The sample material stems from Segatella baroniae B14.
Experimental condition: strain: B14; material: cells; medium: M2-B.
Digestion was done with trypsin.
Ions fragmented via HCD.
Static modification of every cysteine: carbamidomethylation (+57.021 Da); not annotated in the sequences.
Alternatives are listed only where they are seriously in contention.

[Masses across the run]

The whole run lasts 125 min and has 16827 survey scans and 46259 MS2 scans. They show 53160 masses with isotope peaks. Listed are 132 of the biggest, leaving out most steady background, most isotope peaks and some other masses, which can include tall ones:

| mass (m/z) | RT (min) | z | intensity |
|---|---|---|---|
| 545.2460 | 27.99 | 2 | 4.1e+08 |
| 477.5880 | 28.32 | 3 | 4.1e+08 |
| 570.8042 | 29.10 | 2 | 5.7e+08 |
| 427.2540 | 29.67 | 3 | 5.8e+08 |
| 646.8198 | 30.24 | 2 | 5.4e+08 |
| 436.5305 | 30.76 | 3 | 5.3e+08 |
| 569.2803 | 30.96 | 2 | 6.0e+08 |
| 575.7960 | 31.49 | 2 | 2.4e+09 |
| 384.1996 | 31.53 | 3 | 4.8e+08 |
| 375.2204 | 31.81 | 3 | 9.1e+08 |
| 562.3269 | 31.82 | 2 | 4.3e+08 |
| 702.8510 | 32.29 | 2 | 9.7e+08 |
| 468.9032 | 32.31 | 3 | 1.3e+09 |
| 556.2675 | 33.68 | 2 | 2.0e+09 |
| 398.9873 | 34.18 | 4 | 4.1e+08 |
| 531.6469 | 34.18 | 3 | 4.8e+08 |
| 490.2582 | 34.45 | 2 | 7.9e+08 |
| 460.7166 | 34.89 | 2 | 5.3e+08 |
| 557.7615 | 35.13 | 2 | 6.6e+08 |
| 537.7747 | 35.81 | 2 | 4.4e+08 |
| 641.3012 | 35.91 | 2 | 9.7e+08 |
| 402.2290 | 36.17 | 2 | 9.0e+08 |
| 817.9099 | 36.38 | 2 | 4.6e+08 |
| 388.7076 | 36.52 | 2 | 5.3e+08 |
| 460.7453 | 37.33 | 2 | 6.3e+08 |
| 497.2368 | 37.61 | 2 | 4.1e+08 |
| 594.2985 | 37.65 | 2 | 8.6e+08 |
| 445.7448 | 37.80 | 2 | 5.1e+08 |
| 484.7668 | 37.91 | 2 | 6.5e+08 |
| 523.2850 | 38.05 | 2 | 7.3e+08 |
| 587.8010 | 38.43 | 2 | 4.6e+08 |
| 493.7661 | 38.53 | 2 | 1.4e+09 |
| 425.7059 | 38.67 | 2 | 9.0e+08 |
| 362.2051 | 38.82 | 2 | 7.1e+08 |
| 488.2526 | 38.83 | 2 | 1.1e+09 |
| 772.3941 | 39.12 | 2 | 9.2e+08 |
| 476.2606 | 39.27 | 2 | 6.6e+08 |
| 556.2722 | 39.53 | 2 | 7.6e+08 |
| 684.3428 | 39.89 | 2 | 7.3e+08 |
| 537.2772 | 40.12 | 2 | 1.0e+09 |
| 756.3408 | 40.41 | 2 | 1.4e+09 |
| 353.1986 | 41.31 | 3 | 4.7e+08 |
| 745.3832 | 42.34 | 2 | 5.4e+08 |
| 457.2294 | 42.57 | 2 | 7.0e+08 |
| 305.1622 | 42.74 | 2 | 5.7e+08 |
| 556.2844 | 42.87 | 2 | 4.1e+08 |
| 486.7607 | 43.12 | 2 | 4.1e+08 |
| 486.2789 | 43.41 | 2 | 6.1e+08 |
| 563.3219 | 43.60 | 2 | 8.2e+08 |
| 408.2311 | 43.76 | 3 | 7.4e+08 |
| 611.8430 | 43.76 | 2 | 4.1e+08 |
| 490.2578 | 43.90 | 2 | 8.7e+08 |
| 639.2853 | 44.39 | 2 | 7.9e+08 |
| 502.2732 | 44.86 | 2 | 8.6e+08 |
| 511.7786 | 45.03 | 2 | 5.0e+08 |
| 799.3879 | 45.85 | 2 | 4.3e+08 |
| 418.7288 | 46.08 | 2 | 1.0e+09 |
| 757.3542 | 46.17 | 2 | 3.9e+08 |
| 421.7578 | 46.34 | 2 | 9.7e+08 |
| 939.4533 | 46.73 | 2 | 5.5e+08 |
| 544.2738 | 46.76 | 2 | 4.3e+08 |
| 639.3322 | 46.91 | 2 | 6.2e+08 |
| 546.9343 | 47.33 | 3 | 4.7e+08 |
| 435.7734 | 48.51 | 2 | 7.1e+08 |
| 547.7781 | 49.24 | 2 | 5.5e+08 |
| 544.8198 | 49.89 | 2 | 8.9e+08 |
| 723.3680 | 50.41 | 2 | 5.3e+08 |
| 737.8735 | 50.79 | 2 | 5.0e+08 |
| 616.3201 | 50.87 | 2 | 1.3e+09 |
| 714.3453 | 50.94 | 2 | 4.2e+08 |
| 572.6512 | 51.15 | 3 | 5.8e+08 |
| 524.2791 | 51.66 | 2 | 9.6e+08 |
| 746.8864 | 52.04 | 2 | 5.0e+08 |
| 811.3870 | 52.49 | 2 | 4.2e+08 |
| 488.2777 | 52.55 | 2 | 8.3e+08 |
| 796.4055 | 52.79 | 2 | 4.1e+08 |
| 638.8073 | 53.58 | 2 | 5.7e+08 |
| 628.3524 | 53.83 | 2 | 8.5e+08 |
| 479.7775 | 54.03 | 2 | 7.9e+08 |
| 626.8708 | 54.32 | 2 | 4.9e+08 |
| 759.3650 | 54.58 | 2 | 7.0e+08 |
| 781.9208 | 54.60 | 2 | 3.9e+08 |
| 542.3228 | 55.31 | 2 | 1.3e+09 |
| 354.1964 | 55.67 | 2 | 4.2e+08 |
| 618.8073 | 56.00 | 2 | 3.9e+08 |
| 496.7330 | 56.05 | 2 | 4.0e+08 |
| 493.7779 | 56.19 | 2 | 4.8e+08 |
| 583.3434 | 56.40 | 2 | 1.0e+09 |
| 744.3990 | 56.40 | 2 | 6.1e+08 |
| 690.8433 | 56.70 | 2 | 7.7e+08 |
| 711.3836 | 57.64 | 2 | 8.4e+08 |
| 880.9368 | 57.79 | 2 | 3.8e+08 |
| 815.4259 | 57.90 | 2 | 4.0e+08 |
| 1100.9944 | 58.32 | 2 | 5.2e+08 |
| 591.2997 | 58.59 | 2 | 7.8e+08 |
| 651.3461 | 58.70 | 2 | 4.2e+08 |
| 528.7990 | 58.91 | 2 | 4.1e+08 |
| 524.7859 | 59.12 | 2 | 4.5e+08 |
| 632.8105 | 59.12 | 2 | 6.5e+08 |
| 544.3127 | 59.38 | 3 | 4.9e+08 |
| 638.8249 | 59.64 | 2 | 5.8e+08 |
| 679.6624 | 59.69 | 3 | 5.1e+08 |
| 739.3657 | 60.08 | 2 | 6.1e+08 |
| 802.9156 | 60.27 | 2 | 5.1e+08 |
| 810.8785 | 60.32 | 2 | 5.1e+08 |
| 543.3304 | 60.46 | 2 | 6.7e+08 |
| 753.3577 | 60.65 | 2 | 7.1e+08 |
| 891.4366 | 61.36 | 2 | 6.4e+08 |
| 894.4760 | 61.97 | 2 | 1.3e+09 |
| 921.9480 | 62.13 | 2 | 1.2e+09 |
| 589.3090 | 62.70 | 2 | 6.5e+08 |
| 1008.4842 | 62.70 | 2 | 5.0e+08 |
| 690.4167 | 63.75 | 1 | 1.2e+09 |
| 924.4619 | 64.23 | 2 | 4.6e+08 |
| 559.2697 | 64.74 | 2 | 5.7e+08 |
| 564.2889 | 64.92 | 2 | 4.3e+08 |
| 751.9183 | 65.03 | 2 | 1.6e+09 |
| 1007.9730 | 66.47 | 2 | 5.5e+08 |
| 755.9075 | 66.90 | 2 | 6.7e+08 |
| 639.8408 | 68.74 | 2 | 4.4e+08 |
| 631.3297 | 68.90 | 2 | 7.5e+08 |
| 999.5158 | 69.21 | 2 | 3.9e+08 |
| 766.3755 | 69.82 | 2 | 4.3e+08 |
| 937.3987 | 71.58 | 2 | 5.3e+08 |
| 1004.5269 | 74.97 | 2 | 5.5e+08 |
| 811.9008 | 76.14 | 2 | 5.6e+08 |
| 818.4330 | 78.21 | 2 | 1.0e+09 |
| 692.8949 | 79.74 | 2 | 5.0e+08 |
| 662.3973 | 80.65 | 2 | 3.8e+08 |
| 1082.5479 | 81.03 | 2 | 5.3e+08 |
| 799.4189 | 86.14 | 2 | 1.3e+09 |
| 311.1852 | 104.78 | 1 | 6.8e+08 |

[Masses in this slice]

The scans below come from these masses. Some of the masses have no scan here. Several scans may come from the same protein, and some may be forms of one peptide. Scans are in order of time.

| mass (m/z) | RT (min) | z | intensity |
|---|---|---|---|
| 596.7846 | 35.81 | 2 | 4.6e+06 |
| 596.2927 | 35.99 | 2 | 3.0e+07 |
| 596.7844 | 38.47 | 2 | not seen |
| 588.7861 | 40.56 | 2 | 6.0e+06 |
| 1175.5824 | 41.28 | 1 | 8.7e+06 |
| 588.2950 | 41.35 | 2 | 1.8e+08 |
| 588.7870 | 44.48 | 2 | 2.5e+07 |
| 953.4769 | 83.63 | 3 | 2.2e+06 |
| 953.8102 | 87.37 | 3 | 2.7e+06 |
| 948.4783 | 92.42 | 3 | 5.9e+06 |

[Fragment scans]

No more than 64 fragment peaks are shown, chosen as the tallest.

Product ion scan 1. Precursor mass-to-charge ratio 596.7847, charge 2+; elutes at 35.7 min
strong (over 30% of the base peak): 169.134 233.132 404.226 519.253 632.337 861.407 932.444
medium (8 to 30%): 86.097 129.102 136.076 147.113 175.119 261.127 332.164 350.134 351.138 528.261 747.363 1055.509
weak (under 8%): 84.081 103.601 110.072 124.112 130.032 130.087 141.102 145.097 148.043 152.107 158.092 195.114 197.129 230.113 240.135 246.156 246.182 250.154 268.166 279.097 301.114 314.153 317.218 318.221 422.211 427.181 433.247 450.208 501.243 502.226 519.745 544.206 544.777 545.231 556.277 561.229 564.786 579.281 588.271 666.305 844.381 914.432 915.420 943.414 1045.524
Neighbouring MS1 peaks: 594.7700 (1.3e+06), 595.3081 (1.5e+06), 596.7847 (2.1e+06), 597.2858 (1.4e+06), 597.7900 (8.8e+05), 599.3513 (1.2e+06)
Match: M[Oxidation]IANDLN[Deamidated]GTAR (0.99)
From: Uncharacterized protein (PBR_0146, D8DXW1, Segatella baroniae)
Peak assignments: 86.097 is immonium L/I; 158.092 is y_1-NH3; 175.119 is y_1; 197.129 is b_2-CH4SO; 230.113 is internal GTA; 233.132 is a_2; 246.156 is y_2; 261.127 is b_2; 268.166 is b_3-CH4SO; 301.114 is internal AND; 314.153 is b_3-H2O; 332.164 is b_3; 404.226 is y_4; 501.243 is y_5-H2O; 502.226 is y_5-NH3; 519.253 is y_5; 544.206 is b_5-NH3; 561.229 is b_5; 564.786 is precursor-CH4SO++; 588.271 is precursor-NH3++; 632.337 is y_6; 747.363 is y_7; 844.381 is y_8-NH3; 861.407 is y_8; 914.432 is y_9-H2O; 915.420 is y_9-NH3; 932.444 is y_9; 1045.524 is y_10

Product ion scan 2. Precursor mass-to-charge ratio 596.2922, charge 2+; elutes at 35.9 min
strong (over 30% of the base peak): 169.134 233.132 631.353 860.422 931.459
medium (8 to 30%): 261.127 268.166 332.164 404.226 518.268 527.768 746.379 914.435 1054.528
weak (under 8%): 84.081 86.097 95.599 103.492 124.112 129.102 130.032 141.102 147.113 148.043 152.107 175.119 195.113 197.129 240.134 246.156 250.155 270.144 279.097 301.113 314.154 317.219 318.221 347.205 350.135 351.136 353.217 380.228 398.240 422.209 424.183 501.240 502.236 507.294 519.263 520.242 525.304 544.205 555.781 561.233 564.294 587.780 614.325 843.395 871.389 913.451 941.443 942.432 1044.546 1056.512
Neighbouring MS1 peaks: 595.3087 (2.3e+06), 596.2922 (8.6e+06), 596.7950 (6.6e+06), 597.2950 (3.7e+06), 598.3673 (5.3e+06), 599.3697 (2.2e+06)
Against scan 1, this peptide measures about 0.99 Da lighter. Recurring here: that scan's b_2, b_3, b_5, y_1, y_2 and y_4. Shifted by that mass: that scan's y_5 to 518.268, y_6 to 631.353, y_7 to 746.379, y_8 to 860.422, y_9 to 931.459.
Match: M[Oxidation]IANDLNGTAR (0.99)
From: Uncharacterized protein (PBR_0146, D8DXW1, Segatella baroniae)
Peak assignments: 86.097 is immonium L/I; 175.119 is y_1; 197.129 is b_2-CH4SO; 233.132 is a_2; 246.156 is y_2; 261.127 is b_2; 268.166 is b_3-CH4SO; 301.113 is internal AND; 314.154 is b_3-H2O; 332.164 is b_3; 347.205 is y_3; 404.226 is y_4; 501.240 is y_5-NH3; 518.268 is y_5; 544.205 is b_5-NH3; 561.233 is b_5; 564.294 is precursor-CH4SO++; 587.780 is precursor-NH3++; 614.325 is y_6-NH3; 631.353 is y_6; 746.379 is y_7; 843.395 is y_8-NH3; 860.422 is y_8; 913.451 is y_9-H2O; 914.435 is y_9-NH3; 931.459 is y_9; 1044.546 is y_10

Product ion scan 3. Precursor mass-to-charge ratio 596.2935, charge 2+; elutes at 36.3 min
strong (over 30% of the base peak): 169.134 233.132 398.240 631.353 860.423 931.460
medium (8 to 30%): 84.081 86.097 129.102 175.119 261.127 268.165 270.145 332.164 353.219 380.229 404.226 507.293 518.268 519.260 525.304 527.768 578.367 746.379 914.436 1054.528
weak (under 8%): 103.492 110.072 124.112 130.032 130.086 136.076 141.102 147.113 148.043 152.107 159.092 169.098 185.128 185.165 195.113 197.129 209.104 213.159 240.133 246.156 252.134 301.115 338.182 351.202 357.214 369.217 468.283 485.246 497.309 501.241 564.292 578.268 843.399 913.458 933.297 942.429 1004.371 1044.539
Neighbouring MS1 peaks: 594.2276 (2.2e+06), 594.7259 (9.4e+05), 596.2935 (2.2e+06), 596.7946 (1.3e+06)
The same precursor as scan 2 and at about the same time. Recurring here: that scan's y_2, y_4, y_5, y_6, y_7, y_8, y_9 and y_10.
Match: M[Oxidation]IANDLNGTAR (0.99)
From: Uncharacterized protein (PBR_0146, D8DXW1, Segatella baroniae)
Peak assignments: 86.097 is immonium L/I; 175.119 is y_1; 185.128 is internal IA; 197.129 is b_2-CH4SO; 233.132 is a_2; 246.156 is y_2; 261.127 is b_2; 268.165 is b_3-CH4SO; 301.115 is internal AND; 332.164 is b_3; 404.226 is y_4; 501.241 is y_5-NH3; 518.268 is y_5; 564.292 is precursor-CH4SO++; 631.353 is y_6; 746.379 is y_7; 843.399 is y_8-NH3; 860.423 is y_8; 913.458 is y_9-H2O; 914.436 is y_9-NH3; 931.460 is y_9; 1044.539 is y_10

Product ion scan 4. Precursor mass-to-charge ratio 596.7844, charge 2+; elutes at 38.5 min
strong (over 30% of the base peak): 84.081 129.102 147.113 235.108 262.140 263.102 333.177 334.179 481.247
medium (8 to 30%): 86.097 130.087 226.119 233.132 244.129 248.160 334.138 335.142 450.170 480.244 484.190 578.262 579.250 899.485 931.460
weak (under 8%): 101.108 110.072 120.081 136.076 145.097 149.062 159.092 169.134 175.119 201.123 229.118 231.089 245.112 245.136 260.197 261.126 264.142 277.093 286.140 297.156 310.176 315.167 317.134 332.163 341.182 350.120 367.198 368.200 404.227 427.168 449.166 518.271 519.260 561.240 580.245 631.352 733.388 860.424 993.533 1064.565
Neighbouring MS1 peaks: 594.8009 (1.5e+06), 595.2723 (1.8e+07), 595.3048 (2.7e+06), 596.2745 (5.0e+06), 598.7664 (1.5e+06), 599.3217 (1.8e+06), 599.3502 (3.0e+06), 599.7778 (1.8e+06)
Match: M[Oxidation]IANDLNGTAR isolated at M+1 (0.35) / anything else (0.65)
From: Uncharacterized protein (PBR_0146, D8DXW1, Segatella baroniae), if the peptide is right
Peak assignments: 86.097 is immonium L/I; 175.119 is y_1; 233.132 is a_2; 261.126 is b_2; 332.163 is b_3; 404.227 is y_4; 518.271 is y_5; 561.240 is b_5; 631.352 is y_6; 860.424 is y_8; 931.460 is y_9

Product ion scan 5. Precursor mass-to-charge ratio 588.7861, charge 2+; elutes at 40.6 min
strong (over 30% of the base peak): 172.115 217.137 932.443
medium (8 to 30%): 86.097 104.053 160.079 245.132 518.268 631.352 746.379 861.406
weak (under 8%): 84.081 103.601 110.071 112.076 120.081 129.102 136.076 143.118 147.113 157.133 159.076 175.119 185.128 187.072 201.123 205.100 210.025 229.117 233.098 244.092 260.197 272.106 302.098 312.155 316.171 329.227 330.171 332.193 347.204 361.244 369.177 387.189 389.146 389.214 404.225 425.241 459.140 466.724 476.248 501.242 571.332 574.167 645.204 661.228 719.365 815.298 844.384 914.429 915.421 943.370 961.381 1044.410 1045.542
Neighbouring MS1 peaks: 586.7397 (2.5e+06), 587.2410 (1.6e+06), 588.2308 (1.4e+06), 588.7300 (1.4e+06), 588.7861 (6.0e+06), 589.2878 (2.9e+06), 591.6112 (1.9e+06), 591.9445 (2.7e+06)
Relative to scan 1, the neutral mass is about 16.00 Da lighter. The peaks in common include scan 1's y_1, y_4, y_8 and y_9. Moved by the same mass: scan 1's b_2 to 245.132, b_3 to 316.171.
Match: MIAN[Deamidated]DLNGTAR (0.99)
From: Uncharacterized protein (PBR_0146, D8DXW1, Segatella baroniae)
Peak assignments: 86.097 is immonium L/I; 104.053 is immonium M; 157.133 is internal IA-CO; 159.076 is internal GT; 175.119 is y_1; 185.128 is internal IA; 187.072 is internal AN[Deamidated]; 201.123 is internal DL-CO; 217.137 is a_2; 229.117 is internal DL; 245.132 is b_2; 302.098 is internal AN[Deamidated]D; 316.171 is b_3; 347.204 is y_3; 404.225 is y_4; 466.724 is y_9++; 501.242 is y_5-NH3; 518.268 is y_5; 631.352 is y_6; 746.379 is y_7; 844.384 is y_8-NH3; 861.406 is y_8; 914.429 is y_9-H2O; 915.421 is y_9-NH3; 932.443 is y_9

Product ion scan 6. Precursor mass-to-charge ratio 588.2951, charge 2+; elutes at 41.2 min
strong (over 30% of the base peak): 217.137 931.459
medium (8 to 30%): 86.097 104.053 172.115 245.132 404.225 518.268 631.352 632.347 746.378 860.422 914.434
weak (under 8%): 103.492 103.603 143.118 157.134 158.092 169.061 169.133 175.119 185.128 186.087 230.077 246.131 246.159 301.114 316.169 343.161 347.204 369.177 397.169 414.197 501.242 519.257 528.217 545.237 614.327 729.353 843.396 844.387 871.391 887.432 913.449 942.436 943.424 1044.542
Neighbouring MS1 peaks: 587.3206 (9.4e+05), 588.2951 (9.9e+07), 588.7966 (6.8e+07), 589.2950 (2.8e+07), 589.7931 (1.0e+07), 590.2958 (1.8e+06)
Relative to scan 5, this peptide measures about 0.98 Da lighter. Shared peaks include that scan's b_2, b_3, y_1, y_3, y_4, y_5, y_6 and y_7. Moved by the same mass: that scan's y_8 to 860.422, y_9 to 931.459.
Match: MIANDLNGTAR (0.99)
From: Uncharacterized protein (PBR_0146, D8DXW1, Segatella baroniae)
Peak assignments: 86.097 is immonium L/I; 104.053 is immonium M; 157.134 is internal IA-CO; 158.092 is y_1-NH3; 175.119 is y_1; 185.128 is internal IA; 186.087 is internal AN; 217.137 is a_2; 230.077 is internal ND; 245.132 is b_2; 246.159 is y_2; 301.114 is internal AND; 316.169 is b_3; 343.161 is internal NDL; 347.204 is y_3; 404.225 is y_4; 414.197 is internal IAND; 501.242 is y_5-NH3; 518.268 is y_5; 528.217 is b_5-NH3; 545.237 is b_5; 614.327 is y_6-NH3; 631.352 is y_6; 729.353 is y_7-NH3; 746.378 is y_7; 843.396 is y_8-NH3; 860.422 is y_8; 913.449 is y_9-H2O; 914.434 is y_9-NH3; 931.459 is y_9; 1044.542 is y_10

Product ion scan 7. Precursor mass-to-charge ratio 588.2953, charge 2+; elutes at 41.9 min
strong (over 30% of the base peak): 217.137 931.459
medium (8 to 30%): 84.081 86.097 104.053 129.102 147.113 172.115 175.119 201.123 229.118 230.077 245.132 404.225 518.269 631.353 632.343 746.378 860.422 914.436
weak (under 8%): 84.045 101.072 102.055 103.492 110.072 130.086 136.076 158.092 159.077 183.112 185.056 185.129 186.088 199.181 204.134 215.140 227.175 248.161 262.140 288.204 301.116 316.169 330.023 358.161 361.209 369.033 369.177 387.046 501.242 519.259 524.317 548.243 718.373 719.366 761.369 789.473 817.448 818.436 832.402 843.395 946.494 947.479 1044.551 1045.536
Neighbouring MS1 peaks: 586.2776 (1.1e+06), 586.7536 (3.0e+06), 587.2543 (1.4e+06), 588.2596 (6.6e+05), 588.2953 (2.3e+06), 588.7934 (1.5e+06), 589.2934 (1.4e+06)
Same precursor as scan 6. Recurring here: scan 6's y_1, y_4, y_5, y_6, y_7, y_8, y_9 and y_10.
Match: MIANDLNGTAR (0.99)
From: Uncharacterized protein (PBR_0146, D8DXW1, Segatella baroniae)
Peak assignments: 86.097 is immonium L/I; 104.053 is immonium M; 158.092 is y_1-NH3; 159.077 is internal GT; 175.119 is y_1; 185.129 is internal IA; 186.088 is internal AN; 201.123 is internal DL-CO; 217.137 is a_2; 229.118 is internal DL; 230.077 is internal ND; 245.132 is b_2; 301.116 is internal AND; 316.169 is b_3; 404.225 is y_4; 501.242 is y_5-NH3; 518.269 is y_5; 631.353 is y_6; 746.378 is y_7; 843.395 is y_8-NH3; 860.422 is y_8; 914.436 is y_9-NH3; 931.459 is y_9; 1044.551 is y_10

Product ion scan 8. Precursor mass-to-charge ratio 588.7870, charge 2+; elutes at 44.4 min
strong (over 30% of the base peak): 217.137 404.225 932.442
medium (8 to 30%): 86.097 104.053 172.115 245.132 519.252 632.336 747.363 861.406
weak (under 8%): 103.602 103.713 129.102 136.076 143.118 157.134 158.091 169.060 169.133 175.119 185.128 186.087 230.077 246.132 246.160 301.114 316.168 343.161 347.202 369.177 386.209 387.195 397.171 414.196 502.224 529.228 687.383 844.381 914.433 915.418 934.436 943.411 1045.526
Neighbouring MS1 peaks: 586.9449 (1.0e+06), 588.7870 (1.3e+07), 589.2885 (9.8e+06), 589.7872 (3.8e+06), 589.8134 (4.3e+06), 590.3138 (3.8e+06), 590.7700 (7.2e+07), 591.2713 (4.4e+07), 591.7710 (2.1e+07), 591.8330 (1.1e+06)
The same precursor as scan 5, but 4 min later. A modification may sit on another residue here, which would move the fragments between the two sites. Recurring here: scan 5's b_2, b_3, y_1, y_3, y_4, y_8 and y_9.
Match: MIANDLN[Deamidated]GTAR (0.99)
From: Uncharacterized protein (PBR_0146, D8DXW1, Segatella baroniae)
Peak assignments: 86.097 is immonium L/I; 104.053 is immonium M; 157.134 is internal IA-CO; 158.091 is y_1-NH3; 175.119 is y_1; 185.128 is internal IA; 186.087 is internal AN; 217.137 is a_2; 230.077 is internal ND; 245.132 is b_2; 301.114 is internal AND; 316.168 is b_3; 343.161 is internal NDL; 347.202 is y_3; 387.195 is y_4-NH3; 404.225 is y_4; 414.196 is internal IAND; 502.224 is y_5-NH3; 519.252 is y_5; 632.336 is y_6; 747.363 is y_7; 844.381 is y_8-NH3; 861.406 is y_8; 914.433 is y_9-H2O; 915.418 is y_9-NH3; 932.442 is y_9; 1045.526 is y_10

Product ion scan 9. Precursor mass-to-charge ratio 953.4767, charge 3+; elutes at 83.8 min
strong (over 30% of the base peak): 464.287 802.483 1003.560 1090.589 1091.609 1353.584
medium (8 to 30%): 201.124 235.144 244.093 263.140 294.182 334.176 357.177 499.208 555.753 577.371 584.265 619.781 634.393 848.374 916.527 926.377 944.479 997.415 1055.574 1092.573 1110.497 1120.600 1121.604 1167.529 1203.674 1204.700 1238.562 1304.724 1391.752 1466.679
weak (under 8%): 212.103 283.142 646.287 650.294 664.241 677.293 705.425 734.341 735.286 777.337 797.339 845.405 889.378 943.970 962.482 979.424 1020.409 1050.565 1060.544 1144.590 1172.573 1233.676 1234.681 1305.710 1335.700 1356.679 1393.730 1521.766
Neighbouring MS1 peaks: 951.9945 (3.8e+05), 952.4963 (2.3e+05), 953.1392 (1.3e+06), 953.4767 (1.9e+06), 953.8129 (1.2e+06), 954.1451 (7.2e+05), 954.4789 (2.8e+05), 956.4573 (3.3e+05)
Match: YVAMGGAM[Oxidation]EALGADISTISSNPAGIGLFK isolated at M+1 (0.95)
From: Uncharacterized protein (PBR_0146, D8DXW1, Segatella baroniae)
Peak assignments: 201.124 is internal IS; 212.103 is internal NP; 235.144 is a_2; 244.093 is internal GAD; 263.140 is b_2; 283.142 is internal NPA; 294.182 is y_2; 334.176 is b_3; 357.177 is internal LGAD; 464.287 is y_4; 577.371 is y_5; 634.393 is y_6; 650.294 is b_7; 705.425 is y_7; 797.339 is b_8; 802.483 is y_8; 916.527 is y_9; 926.377 is b_9; 997.415 is b_10; 1003.560 is y_10; 1090.589 is y_11; 1110.497 is b_11; 1167.529 is b_12; 1203.674 is y_12; 1238.562 is b_13; 1304.724 is y_13; 1353.584 is b_14; 1391.752 is y_14; 1466.679 is b_15

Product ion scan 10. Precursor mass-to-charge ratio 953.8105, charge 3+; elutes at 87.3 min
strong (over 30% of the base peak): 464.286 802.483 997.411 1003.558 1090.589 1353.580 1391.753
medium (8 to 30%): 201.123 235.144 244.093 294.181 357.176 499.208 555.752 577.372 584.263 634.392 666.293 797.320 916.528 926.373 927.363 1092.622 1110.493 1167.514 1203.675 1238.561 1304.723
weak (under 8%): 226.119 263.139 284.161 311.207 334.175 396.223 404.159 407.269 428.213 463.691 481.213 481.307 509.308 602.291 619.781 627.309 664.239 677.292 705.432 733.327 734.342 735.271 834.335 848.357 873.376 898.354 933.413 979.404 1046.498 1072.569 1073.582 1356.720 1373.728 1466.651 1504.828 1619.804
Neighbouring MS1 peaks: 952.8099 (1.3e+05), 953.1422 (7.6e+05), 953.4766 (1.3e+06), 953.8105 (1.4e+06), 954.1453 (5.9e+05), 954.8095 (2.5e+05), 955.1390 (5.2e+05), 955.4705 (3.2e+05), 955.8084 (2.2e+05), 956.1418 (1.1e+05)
Match: YVAM[Oxidation]GGAMEALGADISTISSNPAGIGLFK isolated at M+2 (0.98)
From: Uncharacterized protein (PBR_0146, D8DXW1, Segatella baroniae)
Peak assignments: 201.123 is internal IS; 226.119 is internal PAG; 235.144 is a_2; 244.093 is internal GAD; 263.139 is b_2; 294.181 is y_2; 334.175 is b_3; 357.176 is internal LGAD; 396.223 is internal PAGIG; 407.269 is y_3; 464.286 is y_4; 481.213 is b_4; 509.308 is internal PAGIGL; 577.372 is y_5; 602.291 is b_7-CH4SO; 634.392 is y_6; 666.293 is b_7; 705.432 is y_7; 802.483 is y_8; 916.528 is y_9; 926.373 is b_9; 933.413 is b_10-CH4SO; 979.404 is b_10-H2O; 997.411 is b_10; 1003.558 is y_10; 1046.498 is b_11-CH4SO; 1072.569 is y_11-H2O; 1073.582 is y_11-H2O isotope; 1090.589 is y_11; 1110.493 is b_11; 1167.514 is b_12; 1203.675 is y_12; 1238.561 is b_13; 1304.723 is y_13; 1353.580 is b_14; 1373.728 is y_14-H2O; 1391.753 is y_14; 1466.651 is b_15; 1504.828 is y_15

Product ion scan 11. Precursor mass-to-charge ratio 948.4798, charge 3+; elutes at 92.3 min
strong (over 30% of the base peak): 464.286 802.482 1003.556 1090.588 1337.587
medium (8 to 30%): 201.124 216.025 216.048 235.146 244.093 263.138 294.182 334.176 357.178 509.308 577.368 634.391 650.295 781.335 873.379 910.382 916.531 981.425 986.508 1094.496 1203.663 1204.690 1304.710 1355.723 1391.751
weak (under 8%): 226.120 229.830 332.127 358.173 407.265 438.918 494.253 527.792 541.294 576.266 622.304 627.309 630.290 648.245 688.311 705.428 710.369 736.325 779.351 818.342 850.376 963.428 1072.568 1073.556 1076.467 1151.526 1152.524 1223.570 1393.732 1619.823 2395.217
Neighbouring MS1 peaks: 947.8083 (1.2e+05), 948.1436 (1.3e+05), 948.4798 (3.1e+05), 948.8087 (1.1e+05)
Match: YVAMGGAMEALGADISTISSNPAGIGLFK isolated at M+2 (0.99)
From: Uncharacterized protein (PBR_0146, D8DXW1, Segatella baroniae)
Peak assignments: 201.124 is internal IS; 226.120 is internal PAG; 235.146 is a_2; 244.093 is internal GAD; 263.138 is b_2; 294.182 is y_2; 332.127 is internal AME; 334.176 is b_3; 357.178 is internal LGAD; 407.265 is y_3; 464.286 is y_4; 509.308 is internal PAGIGL; 577.368 is y_5; 622.304 is a_7; 634.391 is y_6; 650.295 is b_7; 705.428 is y_7; 781.335 is b_8; 802.482 is y_8; 910.382 is b_9; 916.531 is y_9; 1003.556 is y_10; 1072.568 is y_11-H2O; 1073.556 is y_11-NH3; 1090.588 is y_11; 1094.496 is b_11; 1151.526 is b_12; 1152.524 is b_12 isotope; 1203.663 is y_12; 1304.710 is y_13; 1337.587 is b_14; 1391.751 is y_14

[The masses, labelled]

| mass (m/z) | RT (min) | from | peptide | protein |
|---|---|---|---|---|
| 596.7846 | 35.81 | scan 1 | M[Oxidation]IANDLN[Deamidated]GTAR | Uncharacterized protein (D8DXW1) |
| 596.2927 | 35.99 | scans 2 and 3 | M[Oxidation]IANDLNGTAR | Uncharacterized protein (D8DXW1) |
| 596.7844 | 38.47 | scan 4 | M[Oxidation]IANDLNGTAR isolated at M+1 (only a guess) | Uncharacterized protein (D8DXW1), if the peptide is right |
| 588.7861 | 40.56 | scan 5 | MIAN[Deamidated]DLNGTAR | Uncharacterized protein (D8DXW1) |
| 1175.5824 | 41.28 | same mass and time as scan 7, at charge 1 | MIANDLNGTAR | Uncharacterized protein (D8DXW1) |
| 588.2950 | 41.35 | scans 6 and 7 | MIANDLNGTAR | Uncharacterized protein (D8DXW1) |
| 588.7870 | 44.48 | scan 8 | MIANDLN[Deamidated]GTAR | Uncharacterized protein (D8DXW1) |
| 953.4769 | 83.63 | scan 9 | YVAMGGAM[Oxidation]EALGADISTISSNPAGIGLFK isolated at M+1 | Uncharacterized protein (D8DXW1) |
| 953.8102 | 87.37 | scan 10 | YVAM[Oxidation]GGAMEALGADISTISSNPAGIGLFK isolated at M+2 | Uncharacterized protein (D8DXW1) |
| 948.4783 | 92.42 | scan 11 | YVAMGGAMEALGADISTISSNPAGIGLFK isolated at M+2 | Uncharacterized protein (D8DXW1) |

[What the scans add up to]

- Scans 1, 2, 3, 5, 6, 7, 8, 9, 10 and 11: 2 peptides of Uncharacterized protein (PBR_0146, D8DXW1, Segatella baroniae). These scans cover residues 29-68 of its 531 residues. Scan 4 may belong here too.